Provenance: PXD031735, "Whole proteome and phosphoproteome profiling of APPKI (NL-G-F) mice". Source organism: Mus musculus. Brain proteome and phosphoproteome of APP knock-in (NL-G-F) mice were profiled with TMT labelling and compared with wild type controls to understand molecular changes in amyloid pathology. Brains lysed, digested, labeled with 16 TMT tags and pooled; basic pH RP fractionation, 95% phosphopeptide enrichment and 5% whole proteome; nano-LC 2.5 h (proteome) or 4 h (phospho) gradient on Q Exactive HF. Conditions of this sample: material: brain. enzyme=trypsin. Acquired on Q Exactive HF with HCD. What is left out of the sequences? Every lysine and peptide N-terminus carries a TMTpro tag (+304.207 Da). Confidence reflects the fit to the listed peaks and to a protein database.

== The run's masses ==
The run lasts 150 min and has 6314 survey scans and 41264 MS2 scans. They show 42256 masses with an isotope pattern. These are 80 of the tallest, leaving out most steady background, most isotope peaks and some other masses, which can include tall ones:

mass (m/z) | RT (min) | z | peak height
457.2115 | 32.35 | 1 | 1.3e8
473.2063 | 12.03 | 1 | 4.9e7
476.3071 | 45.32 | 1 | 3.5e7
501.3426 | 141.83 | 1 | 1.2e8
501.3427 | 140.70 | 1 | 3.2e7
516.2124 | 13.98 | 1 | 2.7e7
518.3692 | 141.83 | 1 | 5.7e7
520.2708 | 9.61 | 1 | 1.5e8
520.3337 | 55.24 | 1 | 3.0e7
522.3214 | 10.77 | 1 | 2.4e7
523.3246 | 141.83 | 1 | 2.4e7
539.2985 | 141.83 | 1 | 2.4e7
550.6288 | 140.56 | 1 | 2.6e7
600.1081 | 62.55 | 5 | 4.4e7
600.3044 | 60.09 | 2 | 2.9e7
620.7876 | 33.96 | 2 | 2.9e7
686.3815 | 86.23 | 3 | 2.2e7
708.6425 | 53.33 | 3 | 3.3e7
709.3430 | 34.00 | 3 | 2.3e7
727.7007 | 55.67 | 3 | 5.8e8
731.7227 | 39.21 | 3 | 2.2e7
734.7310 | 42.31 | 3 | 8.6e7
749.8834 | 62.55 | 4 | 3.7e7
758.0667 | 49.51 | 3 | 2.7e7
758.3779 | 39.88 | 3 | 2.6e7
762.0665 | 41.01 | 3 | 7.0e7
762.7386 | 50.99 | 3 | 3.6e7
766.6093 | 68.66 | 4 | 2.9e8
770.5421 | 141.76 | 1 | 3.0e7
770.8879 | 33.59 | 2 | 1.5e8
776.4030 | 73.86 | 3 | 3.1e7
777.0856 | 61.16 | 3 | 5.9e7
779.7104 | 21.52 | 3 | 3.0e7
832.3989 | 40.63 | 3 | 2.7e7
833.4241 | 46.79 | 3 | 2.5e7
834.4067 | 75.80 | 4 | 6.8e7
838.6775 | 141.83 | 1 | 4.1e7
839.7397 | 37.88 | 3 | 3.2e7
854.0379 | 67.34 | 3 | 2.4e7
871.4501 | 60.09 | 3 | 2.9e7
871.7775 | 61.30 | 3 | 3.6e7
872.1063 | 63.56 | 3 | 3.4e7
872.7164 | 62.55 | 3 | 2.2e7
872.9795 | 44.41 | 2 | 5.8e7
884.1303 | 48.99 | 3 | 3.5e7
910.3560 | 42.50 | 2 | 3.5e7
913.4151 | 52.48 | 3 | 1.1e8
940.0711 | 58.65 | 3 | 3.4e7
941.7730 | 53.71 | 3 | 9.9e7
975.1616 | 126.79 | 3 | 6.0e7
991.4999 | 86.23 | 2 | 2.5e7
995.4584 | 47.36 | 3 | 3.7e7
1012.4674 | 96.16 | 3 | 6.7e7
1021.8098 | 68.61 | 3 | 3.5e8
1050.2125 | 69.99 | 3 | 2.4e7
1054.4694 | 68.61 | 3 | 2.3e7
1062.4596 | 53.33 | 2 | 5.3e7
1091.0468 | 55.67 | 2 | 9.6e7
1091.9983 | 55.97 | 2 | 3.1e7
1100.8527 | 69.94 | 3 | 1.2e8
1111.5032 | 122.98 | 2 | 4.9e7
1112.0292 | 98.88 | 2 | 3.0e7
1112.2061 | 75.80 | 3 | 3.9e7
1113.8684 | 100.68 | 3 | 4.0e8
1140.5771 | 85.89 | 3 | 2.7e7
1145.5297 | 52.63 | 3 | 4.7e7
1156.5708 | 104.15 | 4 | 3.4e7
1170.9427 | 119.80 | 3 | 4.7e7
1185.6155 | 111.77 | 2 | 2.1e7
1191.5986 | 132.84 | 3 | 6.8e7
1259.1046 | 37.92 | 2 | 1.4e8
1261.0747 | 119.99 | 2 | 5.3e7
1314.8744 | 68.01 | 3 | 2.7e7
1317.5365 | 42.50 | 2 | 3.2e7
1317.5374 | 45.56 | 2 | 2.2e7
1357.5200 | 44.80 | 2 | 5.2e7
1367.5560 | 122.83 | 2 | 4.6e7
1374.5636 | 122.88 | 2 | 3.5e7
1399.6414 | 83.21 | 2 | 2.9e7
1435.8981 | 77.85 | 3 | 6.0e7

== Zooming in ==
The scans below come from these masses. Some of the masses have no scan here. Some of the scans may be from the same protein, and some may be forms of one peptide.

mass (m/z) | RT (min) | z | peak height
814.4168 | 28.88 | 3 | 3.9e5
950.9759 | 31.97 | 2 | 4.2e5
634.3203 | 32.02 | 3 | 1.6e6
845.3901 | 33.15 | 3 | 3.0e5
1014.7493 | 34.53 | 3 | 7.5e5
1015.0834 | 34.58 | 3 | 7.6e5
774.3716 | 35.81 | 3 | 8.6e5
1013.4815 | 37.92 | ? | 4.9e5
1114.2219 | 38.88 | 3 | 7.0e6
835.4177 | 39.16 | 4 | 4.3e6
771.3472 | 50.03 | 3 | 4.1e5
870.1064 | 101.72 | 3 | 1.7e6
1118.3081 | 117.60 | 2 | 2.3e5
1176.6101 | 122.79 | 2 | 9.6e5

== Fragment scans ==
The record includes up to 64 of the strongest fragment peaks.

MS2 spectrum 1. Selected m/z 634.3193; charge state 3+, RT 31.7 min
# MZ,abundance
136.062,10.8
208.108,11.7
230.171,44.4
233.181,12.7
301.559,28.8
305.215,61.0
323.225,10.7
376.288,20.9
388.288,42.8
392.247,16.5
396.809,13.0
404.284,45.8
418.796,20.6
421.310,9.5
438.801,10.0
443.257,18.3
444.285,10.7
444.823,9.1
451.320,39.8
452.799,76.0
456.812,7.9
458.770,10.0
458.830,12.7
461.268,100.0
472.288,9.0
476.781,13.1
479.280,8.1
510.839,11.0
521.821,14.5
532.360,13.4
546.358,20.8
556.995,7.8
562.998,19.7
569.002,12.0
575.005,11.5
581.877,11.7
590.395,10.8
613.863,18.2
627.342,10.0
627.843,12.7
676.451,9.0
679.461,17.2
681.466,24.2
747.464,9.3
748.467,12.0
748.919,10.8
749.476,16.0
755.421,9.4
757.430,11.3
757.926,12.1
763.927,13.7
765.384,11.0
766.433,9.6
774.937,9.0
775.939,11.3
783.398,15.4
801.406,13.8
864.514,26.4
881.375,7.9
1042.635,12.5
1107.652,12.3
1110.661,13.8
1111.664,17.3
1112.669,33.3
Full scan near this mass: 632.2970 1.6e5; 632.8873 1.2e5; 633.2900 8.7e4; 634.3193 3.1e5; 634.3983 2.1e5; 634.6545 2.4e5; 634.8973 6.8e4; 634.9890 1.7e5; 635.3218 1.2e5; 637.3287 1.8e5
Call: SSPSS(ph)S(ph)PSLRK [0.25]; alternatively SSPS(ph)SS(ph)PSLRK [0.20]; alternatively SS(ph)PSSS(ph)PSLRK [0.20]; alternatively SSPS(ph)S(ph)SPSLRK [0.10]
Protein: Protein Aster-A (Gramd1a, Q8VEF1), if the peptide is right
Identified fragments, assuming the first:
305.215  intact tag
392.247  b1
444.285  y5-NH3++
451.320  y1
452.799  y5++
461.268  b2-H2O
479.280  b2
590.395  y2-NH3

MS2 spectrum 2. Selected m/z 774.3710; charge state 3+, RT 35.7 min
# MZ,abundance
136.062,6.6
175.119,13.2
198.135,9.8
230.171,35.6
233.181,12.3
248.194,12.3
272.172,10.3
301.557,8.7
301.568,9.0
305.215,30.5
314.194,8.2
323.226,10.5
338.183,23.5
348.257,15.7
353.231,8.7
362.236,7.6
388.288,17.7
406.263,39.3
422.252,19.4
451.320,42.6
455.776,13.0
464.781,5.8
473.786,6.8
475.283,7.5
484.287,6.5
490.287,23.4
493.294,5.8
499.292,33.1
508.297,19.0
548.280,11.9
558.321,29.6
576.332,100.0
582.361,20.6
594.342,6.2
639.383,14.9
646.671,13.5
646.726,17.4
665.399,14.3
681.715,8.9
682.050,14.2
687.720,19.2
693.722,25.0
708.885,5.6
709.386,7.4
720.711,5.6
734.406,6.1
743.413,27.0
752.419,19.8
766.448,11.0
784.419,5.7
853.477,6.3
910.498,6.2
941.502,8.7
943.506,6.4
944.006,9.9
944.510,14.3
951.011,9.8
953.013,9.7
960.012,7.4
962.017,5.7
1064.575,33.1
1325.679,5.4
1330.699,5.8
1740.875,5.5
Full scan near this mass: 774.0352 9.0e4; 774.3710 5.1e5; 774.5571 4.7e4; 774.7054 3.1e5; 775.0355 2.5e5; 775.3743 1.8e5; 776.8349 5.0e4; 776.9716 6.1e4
Call: TSTPVRS(ph)PGGS(ph)TM(ox)MK [0.55]; alternatively TSTPVRS(ph)PGGST(ph)M(ox)MK [0.35]; alternatively TST(ph)PVRS(ph)PGGSTM(ox)MK [0.05]
Protein: Paralemmin-1 (Palm, Q9Z0P4)
Identified fragments, assuming the first:
305.215  intact tag
353.231  int(PVR)
406.263  b1
451.320  y1
464.781  b6-H2O++
473.786  b6++
475.283  b2-H2O
493.294  b2
508.297  b7-H3PO4++
548.280  b7-H2O++
576.332  b3-H2O
582.361  y2
594.342  b3
665.399  y3-CH4SO
766.448  y4-CH4SO

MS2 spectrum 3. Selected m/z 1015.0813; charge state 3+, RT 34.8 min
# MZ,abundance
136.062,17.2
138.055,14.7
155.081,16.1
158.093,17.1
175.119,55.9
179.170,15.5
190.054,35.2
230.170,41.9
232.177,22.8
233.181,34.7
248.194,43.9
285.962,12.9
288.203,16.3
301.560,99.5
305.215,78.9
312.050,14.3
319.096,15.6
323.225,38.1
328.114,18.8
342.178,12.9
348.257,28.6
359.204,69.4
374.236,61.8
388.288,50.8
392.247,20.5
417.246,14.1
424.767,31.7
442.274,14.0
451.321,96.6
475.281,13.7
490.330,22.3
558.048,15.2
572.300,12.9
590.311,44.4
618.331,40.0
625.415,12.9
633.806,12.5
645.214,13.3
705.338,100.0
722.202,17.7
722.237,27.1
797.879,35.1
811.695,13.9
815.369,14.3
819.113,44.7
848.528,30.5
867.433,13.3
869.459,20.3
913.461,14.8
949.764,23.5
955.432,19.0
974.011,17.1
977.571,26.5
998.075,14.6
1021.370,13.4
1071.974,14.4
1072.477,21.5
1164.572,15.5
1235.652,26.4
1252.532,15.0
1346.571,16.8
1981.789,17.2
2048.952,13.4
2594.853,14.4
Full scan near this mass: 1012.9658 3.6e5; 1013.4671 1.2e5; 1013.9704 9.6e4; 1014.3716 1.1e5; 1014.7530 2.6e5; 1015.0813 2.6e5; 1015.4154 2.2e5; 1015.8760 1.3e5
Call: ST(ph)DDY(ph)SEADEDDEEEGKPSR selected as M+1 [0.40]; alternatively ST(ph)DDYS(ph)EADEDDEEEGKPSR selected as M+1 [0.40]; alternatively S(ph)TDDY(ph)SEADEDDEEEGKPSR selected as M+1 [0.10]; alternatively S(ph)TDDYS(ph)EADEDDEEEGKPSR selected as M+1 [0.05]
Protein: Remodeling and spacing factor 1 (Rsf1, E9PWW9)
Identified fragments, assuming the first:
158.093  y1-NH3
175.119  y1
305.215  intact tag
342.178  y3-NH3
359.204  y3
392.247  b1
424.767  y5++
475.281  b2-H3PO4
590.311  b3-H3PO4
618.331  y8++
705.338  b4-H3PO4
797.879  y11++
848.528  y5
955.432  y14++
977.571  y6
1235.652  y8

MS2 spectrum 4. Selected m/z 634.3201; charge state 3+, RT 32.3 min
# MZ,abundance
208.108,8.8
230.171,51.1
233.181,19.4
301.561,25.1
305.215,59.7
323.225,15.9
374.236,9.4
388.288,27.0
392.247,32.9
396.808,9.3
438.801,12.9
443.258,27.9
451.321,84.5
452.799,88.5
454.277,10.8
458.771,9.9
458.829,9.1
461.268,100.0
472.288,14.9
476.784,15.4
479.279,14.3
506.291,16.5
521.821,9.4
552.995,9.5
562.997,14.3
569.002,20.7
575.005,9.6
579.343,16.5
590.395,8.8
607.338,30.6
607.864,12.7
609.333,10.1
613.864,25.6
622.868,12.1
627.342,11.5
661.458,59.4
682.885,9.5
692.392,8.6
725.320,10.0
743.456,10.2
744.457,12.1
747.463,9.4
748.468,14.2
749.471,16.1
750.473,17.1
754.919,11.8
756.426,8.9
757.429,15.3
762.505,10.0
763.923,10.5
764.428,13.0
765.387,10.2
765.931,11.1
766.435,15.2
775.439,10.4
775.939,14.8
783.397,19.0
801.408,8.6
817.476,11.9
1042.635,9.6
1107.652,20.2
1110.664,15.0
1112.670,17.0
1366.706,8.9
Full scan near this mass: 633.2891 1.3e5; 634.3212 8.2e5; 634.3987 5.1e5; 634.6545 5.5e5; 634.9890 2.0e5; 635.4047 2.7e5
Call: SS(ph)PSSS(ph)PSLRK [0.45]; alternatively SS(ph)PS(ph)SSPSLRK [0.30]; alternatively SS(ph)PSS(ph)SPSLRK [0.10]
Protein: Protein Aster-A (Gramd1a, Q8VEF1)
Identified fragments, assuming the first:
305.215  intact tag
392.247  b1
451.321  y1
452.799  y5++
454.277  int(PSLR)
461.268  b2-H3PO4
590.395  y2-NH3
622.868  y9-H3PO4++
725.320  b4-H2O

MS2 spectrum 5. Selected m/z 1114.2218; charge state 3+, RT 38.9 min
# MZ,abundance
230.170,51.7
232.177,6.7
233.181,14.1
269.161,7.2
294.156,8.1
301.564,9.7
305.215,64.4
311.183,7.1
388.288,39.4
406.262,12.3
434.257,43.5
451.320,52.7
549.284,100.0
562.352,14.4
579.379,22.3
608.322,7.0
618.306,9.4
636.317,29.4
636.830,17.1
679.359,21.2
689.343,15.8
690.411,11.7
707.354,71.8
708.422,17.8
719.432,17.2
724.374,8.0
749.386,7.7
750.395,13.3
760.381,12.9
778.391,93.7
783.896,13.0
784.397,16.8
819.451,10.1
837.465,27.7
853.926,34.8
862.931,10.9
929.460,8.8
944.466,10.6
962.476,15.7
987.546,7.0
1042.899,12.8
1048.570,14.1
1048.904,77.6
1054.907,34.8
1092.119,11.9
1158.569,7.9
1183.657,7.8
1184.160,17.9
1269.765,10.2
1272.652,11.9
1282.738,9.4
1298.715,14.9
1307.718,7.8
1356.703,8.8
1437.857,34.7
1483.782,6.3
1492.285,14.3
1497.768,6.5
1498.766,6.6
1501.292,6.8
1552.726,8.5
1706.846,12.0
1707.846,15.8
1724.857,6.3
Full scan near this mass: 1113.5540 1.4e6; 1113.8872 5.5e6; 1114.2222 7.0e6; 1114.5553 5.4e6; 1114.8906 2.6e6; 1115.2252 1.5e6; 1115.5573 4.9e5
Call: EN(deam)S(ph)AAPSPGRPQS(ph)ASPAKEEQK selected as M+1 [0.90]
Protein: Paralemmin-1 (Palm, Q9Z0P4)
Identified fragments:
305.215  intact tag
311.183  int(PGR)
406.262  a1
434.257  b1
451.320  y1
549.284  b2
562.352  y2-NH3
579.379  y2
618.306  b3-H3PO4
689.343  b4-H3PO4
690.411  y3-H2O
708.422  y3
719.432  y7++
760.381  b5-H3PO4
819.451  y4-H2O
837.465  y4
944.466  b7-H3PO4
987.546  int(PAKEEQ)
1269.765  y5
1437.857  y7

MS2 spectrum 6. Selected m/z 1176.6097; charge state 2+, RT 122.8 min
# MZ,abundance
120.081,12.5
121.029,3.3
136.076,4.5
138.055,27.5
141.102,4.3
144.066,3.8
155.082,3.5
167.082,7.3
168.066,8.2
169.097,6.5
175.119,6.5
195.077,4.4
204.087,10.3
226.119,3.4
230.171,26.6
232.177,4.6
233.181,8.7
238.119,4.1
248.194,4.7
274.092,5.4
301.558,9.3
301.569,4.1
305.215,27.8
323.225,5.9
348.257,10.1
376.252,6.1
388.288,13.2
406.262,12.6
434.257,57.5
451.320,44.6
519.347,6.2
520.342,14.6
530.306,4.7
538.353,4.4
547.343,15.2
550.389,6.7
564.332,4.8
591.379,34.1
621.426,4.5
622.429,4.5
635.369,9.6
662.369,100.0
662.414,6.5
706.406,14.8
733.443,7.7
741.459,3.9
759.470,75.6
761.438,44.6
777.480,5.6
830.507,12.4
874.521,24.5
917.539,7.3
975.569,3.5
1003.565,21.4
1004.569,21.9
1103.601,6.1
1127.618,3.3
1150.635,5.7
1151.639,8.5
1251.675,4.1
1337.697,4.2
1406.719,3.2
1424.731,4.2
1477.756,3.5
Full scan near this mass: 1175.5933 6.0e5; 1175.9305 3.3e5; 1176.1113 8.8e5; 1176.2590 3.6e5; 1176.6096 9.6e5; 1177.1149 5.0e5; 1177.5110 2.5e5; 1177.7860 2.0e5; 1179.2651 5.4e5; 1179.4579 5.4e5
Call: EIDVLEFGESAPAAS(ph)K selected as M+1 [0.99]
Protein: Paralemmin-1 (Palm, Q9Z0P4)
Identified fragments:
120.081  Imm-F
141.102  int(AP-CO)
169.097  int(AP)
305.215  intact tag
406.262  a1
434.257  b1
451.320  y1
519.347  a2
520.342  y2-H3PO4
547.343  b2
591.379  y3-H3PO4
662.369  b3
662.414  y4-H3PO4
733.443  a4
759.470  y5-H3PO4
761.438  b4
830.507  y6-H3PO4
874.521  b5
917.539  y7-H3PO4
975.569  a6
1003.565  b6
1004.569  b6 isotope
1103.601  y9-H3PO4
1150.635  b7
1151.639  b7 isotope

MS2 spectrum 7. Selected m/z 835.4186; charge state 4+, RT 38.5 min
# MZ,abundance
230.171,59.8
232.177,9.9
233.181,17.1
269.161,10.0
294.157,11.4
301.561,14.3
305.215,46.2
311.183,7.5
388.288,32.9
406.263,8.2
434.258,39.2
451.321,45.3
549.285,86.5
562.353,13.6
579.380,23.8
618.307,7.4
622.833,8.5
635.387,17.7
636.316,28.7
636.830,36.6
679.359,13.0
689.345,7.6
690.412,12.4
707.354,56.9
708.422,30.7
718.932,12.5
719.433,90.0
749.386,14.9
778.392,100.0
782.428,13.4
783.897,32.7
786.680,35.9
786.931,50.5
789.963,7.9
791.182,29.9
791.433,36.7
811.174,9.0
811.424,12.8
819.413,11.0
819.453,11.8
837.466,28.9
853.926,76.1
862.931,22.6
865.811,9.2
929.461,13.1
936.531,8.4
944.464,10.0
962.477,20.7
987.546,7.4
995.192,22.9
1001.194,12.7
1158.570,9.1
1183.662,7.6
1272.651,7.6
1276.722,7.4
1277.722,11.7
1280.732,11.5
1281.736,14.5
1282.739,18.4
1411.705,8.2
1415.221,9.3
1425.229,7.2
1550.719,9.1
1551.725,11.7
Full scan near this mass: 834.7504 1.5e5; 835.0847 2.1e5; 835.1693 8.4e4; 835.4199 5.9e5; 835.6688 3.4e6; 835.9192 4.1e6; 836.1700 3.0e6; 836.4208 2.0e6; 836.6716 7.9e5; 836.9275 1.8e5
Call: ENSAAPS(ph)PGRPQSAS(ph)PAKEEQK [0.50]; alternatively ENSAAPS(ph)PGRPQS(ph)ASPAKEEQK [0.15]; alternatively ENSAAPSPGRPQS(ph)AS(ph)PAKEEQK [0.15]; alternatively ENS(ph)AAPS(ph)PGRPQSASPAKEEQK [0.05]
Protein: Paralemmin-1 (Palm, Q9Z0P4)
Identified fragments, assuming the first:
305.215  intact tag
311.183  int(PGR)
406.263  a1
434.258  b1
451.321  y1
562.353  y2-NH3
579.380  y2
618.307  b3-NH3
635.387  y5++
689.345  b4-NH3
690.412  y3-H2O
708.422  y3
719.433  y7++
819.453  y4-H2O
837.466  y4
987.546  int(PAKEEQ)

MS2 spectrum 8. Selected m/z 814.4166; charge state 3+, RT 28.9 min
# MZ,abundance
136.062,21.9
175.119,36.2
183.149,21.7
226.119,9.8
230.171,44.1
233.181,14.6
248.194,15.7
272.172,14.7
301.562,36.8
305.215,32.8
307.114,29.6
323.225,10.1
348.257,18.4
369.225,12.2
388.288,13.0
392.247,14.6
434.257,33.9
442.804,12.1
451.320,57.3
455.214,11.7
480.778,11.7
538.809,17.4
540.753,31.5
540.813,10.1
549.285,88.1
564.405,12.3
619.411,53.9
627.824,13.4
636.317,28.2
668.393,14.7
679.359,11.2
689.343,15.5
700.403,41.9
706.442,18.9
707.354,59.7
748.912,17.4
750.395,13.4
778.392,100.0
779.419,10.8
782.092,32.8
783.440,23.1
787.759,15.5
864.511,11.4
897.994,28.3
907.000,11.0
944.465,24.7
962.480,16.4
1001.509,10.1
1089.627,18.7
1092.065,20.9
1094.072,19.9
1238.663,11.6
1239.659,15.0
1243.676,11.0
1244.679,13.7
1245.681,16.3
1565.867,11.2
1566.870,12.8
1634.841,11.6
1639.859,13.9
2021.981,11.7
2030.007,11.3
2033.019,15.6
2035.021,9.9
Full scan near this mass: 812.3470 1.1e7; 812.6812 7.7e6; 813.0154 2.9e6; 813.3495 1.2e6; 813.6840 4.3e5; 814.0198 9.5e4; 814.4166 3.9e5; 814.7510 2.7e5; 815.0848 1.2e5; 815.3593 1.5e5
Call: EN(deam)S(ph)AAPSPGRPQSASPAK [0.85]
Protein: Paralemmin-1 (Palm, Q9Z0P4)
Identified fragments:
305.215  intact tag
434.257  b1
451.320  y1
549.285  b2
619.411  y3
627.824  b10-H3PO4++
689.343  b4-H3PO4
700.403  y11++
706.442  y4
783.440  y13-H2O++
864.511  y6
897.994  y16-H3PO4++
944.465  b7-H3PO4
1089.627  y8
1565.867  y13-H2O
1566.870  y13-NH3

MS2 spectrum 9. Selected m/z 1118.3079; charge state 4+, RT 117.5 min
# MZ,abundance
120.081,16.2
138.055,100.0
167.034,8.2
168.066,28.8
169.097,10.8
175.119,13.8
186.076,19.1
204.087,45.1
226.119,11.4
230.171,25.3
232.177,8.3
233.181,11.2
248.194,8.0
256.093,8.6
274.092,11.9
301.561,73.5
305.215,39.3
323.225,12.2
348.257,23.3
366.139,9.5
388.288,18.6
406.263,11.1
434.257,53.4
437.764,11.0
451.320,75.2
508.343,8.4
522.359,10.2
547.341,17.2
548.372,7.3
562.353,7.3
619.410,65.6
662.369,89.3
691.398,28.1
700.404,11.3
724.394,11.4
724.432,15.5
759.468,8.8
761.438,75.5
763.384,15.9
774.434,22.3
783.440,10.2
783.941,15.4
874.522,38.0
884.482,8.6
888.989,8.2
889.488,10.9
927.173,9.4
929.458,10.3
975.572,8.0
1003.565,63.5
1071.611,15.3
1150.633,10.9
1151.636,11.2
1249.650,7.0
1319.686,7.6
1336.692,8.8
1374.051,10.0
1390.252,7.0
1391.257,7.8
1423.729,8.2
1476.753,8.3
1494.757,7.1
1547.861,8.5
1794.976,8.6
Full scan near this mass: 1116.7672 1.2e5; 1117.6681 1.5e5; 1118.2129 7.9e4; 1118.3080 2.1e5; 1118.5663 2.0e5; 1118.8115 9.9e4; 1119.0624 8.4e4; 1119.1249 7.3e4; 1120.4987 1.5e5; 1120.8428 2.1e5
Call: EIDVLEFGESAPAAS(ph)KENSAAPSPGRPQSAS(ph)PAK selected as M+2 [0.45]; alternatively EIDVLEFGESAPAASKENS(ph)AAPSPGRPQSAS(ph)PAK selected as M+2 [0.25]; alternatively EIDVLEFGESAPAASKENSAAPS(ph)PGRPQSAS(ph)PAK selected as M+2 [0.10]
Protein: Paralemmin-1 (Palm, Q9Z0P4)
Identified fragments, assuming the first:
120.081  Imm-F
169.097  int(AP)
226.119  int(PQ)
305.215  intact tag
406.263  a1
434.257  b1
451.320  y1
522.359  y2
547.341  b2
562.353  int(KE)
619.410  y3
662.369  b3
691.398  y11-H3PO4++
759.468  y5-H3PO4
761.438  b4
783.440  y13-H3PO4++
783.941  y13-H3PO4++ isotope
874.522  b5
975.572  a6
1003.565  b6
1071.611  y8-H3PO4
1150.633  b7
1151.636  b7 isotope
1336.692  b9
1423.729  b10
1476.753  b11-H2O
1494.757  b11
1794.976  y16-H3PO4

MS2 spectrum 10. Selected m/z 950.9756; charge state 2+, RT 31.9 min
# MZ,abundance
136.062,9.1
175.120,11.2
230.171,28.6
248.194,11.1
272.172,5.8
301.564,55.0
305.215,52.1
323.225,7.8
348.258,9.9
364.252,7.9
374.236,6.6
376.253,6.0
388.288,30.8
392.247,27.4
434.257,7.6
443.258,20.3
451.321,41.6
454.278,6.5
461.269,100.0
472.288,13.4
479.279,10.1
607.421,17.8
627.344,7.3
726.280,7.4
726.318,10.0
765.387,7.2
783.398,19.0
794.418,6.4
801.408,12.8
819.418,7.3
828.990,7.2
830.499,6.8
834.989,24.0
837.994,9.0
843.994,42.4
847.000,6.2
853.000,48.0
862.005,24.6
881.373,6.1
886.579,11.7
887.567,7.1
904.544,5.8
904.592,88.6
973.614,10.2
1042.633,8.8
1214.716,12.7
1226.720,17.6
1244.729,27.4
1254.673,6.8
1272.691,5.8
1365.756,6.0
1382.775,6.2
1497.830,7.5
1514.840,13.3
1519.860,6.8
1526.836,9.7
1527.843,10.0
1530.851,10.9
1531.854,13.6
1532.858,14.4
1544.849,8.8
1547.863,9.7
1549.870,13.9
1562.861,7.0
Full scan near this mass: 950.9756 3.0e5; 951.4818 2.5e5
Call: SS(ph)PSSS(ph)PSLRK [0.80]; alternatively SSPS(ph)SS(ph)PSLRK [0.05]
Protein: Protein Aster-A (Gramd1a, Q8VEF1)
Identified fragments, assuming the first:
305.215  intact tag
364.252  a1
392.247  b1
451.321  y1
454.278  int(PSLR)
461.269  b2-H3PO4
607.421  y2
886.579  y5-H2O
887.567  y5-NH3
904.592  y5
973.614  y6-H3PO4
1244.729  y9-H3PO4

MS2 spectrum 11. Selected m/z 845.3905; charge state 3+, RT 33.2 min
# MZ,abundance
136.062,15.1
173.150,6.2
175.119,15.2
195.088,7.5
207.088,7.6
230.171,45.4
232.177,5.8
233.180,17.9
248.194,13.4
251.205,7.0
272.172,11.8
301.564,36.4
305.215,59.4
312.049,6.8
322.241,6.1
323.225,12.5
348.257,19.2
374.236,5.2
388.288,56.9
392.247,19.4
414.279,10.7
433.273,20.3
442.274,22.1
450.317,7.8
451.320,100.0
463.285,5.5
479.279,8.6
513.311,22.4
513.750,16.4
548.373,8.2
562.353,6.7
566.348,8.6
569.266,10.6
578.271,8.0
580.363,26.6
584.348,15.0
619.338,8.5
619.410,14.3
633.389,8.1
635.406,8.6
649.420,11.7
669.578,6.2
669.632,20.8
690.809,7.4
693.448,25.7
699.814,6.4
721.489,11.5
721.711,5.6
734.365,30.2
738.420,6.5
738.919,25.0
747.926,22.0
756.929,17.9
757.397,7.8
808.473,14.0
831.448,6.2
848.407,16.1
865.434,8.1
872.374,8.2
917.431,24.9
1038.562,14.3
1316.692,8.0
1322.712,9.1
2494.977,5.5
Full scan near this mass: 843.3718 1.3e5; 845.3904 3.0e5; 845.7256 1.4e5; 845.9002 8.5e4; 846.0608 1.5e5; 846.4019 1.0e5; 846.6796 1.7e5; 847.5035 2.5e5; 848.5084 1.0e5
Call: QGEDNS(ph)HTQDTEDLEK [0.85]; alternatively QGEDNSHT(ph)QDTEDLEK [0.15]
Protein: Protein LYRIC (Mtdh, Q80WJ7)
Identified fragments, assuming the first:
305.215  intact tag
433.273  b1
451.320  y1
562.353  y2-H2O
578.271  b8-H3PO4++
580.363  y2
619.338  b3
693.448  y3
699.814  b10-H3PO4++
734.365  b4
808.473  y4
848.407  b5
872.374  b13-H3PO4++
917.431  b6-H3PO4
1038.562  y6

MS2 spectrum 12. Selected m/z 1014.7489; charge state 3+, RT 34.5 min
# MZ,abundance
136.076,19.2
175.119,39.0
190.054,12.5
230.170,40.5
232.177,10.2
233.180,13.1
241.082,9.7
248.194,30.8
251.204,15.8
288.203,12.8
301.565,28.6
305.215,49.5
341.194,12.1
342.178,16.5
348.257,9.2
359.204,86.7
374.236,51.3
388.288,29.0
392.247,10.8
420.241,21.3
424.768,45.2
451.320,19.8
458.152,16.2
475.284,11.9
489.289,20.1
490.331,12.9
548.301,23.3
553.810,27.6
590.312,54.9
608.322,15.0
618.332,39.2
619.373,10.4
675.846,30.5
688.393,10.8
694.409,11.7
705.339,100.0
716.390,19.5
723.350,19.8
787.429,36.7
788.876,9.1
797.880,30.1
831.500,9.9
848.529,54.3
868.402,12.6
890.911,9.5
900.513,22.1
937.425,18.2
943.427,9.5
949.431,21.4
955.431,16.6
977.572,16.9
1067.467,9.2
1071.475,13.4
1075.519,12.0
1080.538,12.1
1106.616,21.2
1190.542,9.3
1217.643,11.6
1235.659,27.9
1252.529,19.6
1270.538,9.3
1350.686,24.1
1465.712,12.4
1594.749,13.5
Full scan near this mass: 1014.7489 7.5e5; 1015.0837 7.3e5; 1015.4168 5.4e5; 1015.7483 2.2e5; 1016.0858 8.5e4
Call: ST(ph)DDYS(ph)EADEDDEEEGKPSR [0.65]; alternatively STDDY(ph)S(ph)EADEDDEEEGKPSR [0.15]; alternatively S(ph)TDDYS(ph)EADEDDEEEGKPSR [0.15]
Protein: Remodeling and spacing factor 1 (Rsf1, E9PWW9)
Identified fragments, assuming the first:
136.076  Imm-Y
175.119  y1
305.215  intact tag
341.194  y3-H2O
342.178  y3-NH3
359.204  y3
392.247  b1
424.768  y5++
475.284  b2-H3PO4
489.289  y6++
490.331  int(GK)
553.810  y7++
590.312  b3-H3PO4
618.332  y8++
619.373  int(EGK)
675.846  y9++
705.339  b4-H3PO4
788.876  y11-H2O++
797.880  y11++
831.500  y5-NH3
848.529  y5
868.402  b5-H3PO4
890.911  y13++
955.431  y14++
977.572  y6
1071.475  y16-H3PO4++
1106.616  y7
1217.643  y8-H2O
1235.659  y8
1350.686  y9
1465.712  y10
1594.749  y11

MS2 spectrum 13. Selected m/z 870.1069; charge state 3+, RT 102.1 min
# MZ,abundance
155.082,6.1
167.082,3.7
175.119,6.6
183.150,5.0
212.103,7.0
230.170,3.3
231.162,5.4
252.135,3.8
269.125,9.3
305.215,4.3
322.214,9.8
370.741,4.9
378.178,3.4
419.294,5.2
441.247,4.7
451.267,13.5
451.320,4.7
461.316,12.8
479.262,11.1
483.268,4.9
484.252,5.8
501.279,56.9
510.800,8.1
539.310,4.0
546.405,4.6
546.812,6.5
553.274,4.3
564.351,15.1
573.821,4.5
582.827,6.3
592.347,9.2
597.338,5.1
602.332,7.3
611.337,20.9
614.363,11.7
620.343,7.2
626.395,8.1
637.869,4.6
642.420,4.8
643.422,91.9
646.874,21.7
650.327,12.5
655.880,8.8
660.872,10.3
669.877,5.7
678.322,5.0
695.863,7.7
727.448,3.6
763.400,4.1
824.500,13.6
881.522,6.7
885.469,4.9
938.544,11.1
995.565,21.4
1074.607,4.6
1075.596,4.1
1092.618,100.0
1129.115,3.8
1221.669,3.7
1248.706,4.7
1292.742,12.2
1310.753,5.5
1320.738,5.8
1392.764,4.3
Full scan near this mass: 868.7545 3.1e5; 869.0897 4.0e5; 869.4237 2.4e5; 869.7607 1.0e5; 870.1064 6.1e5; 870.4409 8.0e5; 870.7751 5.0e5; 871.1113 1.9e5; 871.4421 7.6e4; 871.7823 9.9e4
Call: RLS(ph)PPGGS(ph)GSGVPGGGPLLPTAGR [0.85]; alternatively RLS(ph)PPGGSGS(ph)GVPGGGPLLPTAGR [0.15]
Protein: Neuroligin-2 (Nlgn2, Q69ZK9)
Identified fragments, assuming the first:
155.082  int(PG)
175.119  y1
212.103  int(PGG)
231.162  b1++
252.135  int(PPG)
269.125  int(PGGG)
305.215  intact tag
322.214  b3-H3PO4++
370.741  b4-H3PO4++
461.316  b1
479.262  int(PGGGPL)
483.268  y5-H2O
484.252  y5-NH3
501.279  y5
546.405  a2
546.812  y12++
597.338  y6-NH3
614.363  y6
643.422  b3-H3PO4
727.448  y7
824.500  y8
881.522  y9
885.469  y21-H3PO4++
938.544  y10
995.565  y11
1074.607  y12-H2O
1075.596  y12-NH3
1092.618  y12
1248.706  y14
1392.764  y16

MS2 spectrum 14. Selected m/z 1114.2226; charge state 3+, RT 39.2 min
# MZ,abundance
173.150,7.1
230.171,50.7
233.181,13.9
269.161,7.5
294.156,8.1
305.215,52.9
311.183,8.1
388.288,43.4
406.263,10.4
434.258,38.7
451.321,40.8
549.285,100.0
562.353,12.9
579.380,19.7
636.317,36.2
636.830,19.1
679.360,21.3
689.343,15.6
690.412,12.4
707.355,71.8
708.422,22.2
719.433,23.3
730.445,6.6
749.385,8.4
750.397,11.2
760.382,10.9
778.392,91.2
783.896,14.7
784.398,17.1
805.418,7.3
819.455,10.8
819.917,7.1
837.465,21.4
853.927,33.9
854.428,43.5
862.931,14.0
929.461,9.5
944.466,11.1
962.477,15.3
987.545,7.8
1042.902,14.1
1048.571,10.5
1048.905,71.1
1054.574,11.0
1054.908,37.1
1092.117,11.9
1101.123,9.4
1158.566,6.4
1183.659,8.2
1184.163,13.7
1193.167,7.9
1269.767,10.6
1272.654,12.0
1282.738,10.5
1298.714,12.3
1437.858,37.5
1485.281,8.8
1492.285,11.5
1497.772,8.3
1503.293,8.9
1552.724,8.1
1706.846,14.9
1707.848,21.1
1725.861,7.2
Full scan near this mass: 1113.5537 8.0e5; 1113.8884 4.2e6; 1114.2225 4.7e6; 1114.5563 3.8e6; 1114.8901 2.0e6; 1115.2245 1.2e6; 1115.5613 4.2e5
Call: EN(deam)SAAPS(ph)PGRPQS(ph)ASPAKEEQK selected as M+1 [0.90]
Protein: Paralemmin-1 (Palm, Q9Z0P4)
Identified fragments:
305.215  intact tag
311.183  int(PGR)
406.263  a1
434.258  b1
451.321  y1
549.285  b2
562.353  y2-NH3
579.380  y2
636.317  b3
679.360  a4
689.343  b4-H2O
690.412  y3-H2O
707.355  b4
708.422  y3
719.433  y7++
730.445  int(PAKE)
750.397  a5
760.382  b5-H2O
778.392  b5
819.455  y4-H2O
837.465  y4
944.466  b7-H3PO4
987.545  int(PAKEEQ)
1269.767  y5
1437.858  y7

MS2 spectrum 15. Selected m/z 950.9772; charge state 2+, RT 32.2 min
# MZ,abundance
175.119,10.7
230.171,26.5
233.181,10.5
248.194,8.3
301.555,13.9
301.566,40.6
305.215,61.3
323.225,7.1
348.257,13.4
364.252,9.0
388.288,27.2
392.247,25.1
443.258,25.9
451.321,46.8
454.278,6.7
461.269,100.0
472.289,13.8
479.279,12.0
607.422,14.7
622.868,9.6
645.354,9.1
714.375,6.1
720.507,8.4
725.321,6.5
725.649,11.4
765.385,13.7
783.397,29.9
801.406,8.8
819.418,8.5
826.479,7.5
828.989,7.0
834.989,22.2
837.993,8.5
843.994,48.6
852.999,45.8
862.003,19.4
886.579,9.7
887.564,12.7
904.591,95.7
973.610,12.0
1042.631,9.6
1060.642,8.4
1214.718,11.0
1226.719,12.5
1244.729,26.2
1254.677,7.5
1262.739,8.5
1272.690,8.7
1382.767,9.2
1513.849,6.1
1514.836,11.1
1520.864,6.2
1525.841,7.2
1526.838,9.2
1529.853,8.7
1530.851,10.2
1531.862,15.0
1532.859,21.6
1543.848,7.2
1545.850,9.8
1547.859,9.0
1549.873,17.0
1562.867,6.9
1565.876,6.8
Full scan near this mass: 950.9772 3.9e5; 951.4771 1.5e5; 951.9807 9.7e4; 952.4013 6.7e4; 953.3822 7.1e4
Call: SS(ph)PSSS(ph)PSLRK [0.95]
Protein: Protein Aster-A (Gramd1a, Q8VEF1)
Identified fragments:
305.215  intact tag
364.252  a1
392.247  b1
451.321  y1
454.278  int(PSLR)
461.269  b2-H3PO4
607.422  y2
622.868  y9-H3PO4++
645.354  b4-H3PO4
720.507  y3
725.321  b4-H2O
886.579  y5-H2O
887.564  y5-NH3
904.591  y5
973.610  y6-H3PO4
1060.642  y7-H3PO4
1244.729  y9-H3PO4

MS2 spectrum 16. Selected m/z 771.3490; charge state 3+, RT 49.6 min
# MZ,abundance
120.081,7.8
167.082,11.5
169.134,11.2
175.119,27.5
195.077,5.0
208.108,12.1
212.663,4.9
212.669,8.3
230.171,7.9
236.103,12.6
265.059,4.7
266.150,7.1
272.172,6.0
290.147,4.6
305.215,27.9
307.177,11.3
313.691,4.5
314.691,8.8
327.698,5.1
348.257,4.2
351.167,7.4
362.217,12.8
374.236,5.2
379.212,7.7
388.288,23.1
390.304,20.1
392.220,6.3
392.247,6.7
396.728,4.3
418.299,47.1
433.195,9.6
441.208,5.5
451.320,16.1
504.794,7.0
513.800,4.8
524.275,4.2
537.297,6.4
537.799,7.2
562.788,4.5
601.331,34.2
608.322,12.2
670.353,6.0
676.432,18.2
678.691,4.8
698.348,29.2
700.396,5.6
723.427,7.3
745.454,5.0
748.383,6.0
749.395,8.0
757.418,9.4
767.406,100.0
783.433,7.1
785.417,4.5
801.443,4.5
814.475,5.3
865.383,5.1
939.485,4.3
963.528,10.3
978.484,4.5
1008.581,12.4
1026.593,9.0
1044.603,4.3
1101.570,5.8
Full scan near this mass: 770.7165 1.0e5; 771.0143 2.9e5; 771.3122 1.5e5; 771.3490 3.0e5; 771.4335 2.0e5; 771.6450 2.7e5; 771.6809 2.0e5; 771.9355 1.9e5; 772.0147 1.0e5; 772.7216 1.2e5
Call: STDM(ox)GFT(ph)PPSS(ph)PPTRPR selected as M+1 [0.35]
Protein: Kinesin-like protein KIF21B (Kif21b, Q9QXL1), if the peptide is right
Identified fragments:
120.081  Imm-F
175.119  y1
272.172  y2
305.215  intact tag
313.691  y5++
362.217  y6++
392.247  b1
396.728  y7-H3PO4++
537.297  y10-H3PO4++
537.799  y10-H3PO4++ isotope
608.322  b3
723.427  y6
748.383  b5-CH4SO

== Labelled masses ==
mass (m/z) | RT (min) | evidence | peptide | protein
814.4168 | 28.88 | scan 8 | EN(deam)S(ph)AAPSPGRPQSASPAK | Palm
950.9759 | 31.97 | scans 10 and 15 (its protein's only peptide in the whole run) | SS(ph)PSSS(ph)PSLRK | Gramd1a (rests on one peptide)
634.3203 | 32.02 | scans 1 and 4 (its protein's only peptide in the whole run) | SS(ph)PSSS(ph)PSLRK (site uncertain) | Gramd1a (rests on one peptide)
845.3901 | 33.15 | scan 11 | QGEDNS(ph)HTQDTEDLEK (site uncertain) | Mtdh
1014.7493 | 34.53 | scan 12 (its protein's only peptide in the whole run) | ST(ph)DDYS(ph)EADEDDEEEGKPSR (site uncertain) | Rsf1 (rests on one peptide)
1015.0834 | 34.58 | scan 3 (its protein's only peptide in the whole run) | ST(ph)DDY(ph)SEADEDDEEEGKPSR selected as M+1 (site uncertain) | Rsf1 (rests on one peptide)
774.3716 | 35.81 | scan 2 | TSTPVRS(ph)PGGS(ph)TM(ox)MK (site uncertain) | Palm
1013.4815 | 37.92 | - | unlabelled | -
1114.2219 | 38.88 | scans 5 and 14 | EN(deam)SAAPS(ph)PGRPQS(ph)ASPAKEEQK selected as M+1 | Palm
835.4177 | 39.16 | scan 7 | ENSAAPS(ph)PGRPQSAS(ph)PAKEEQK (site uncertain) | Palm
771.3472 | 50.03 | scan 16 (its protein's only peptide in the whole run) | STDM(ox)GFT(ph)PPSS(ph)PPTRPR selected as M+1 (only a guess) | Kif21b, if the peptide is right (rests on one peptide)
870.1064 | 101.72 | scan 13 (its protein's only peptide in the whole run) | RLS(ph)PPGGS(ph)GSGVPGGGPLLPTAGR (site uncertain) | Nlgn2 (rests on one peptide)
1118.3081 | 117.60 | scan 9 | EIDVLEFGESAPAAS(ph)KENSAAPSPGRPQSAS(ph)PAK selected as M+2 (site uncertain) | Palm
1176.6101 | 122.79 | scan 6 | EIDVLEFGESAPAAS(ph)K selected as M+1 | Palm

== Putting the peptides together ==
- Scans 2, 5, 6, 7, 8, 9 and 14: 5 peptides of Paralemmin-1 (Palm, Q9Z0P4). These scans cover residues 94-131 and 151-165 of its 383 residues.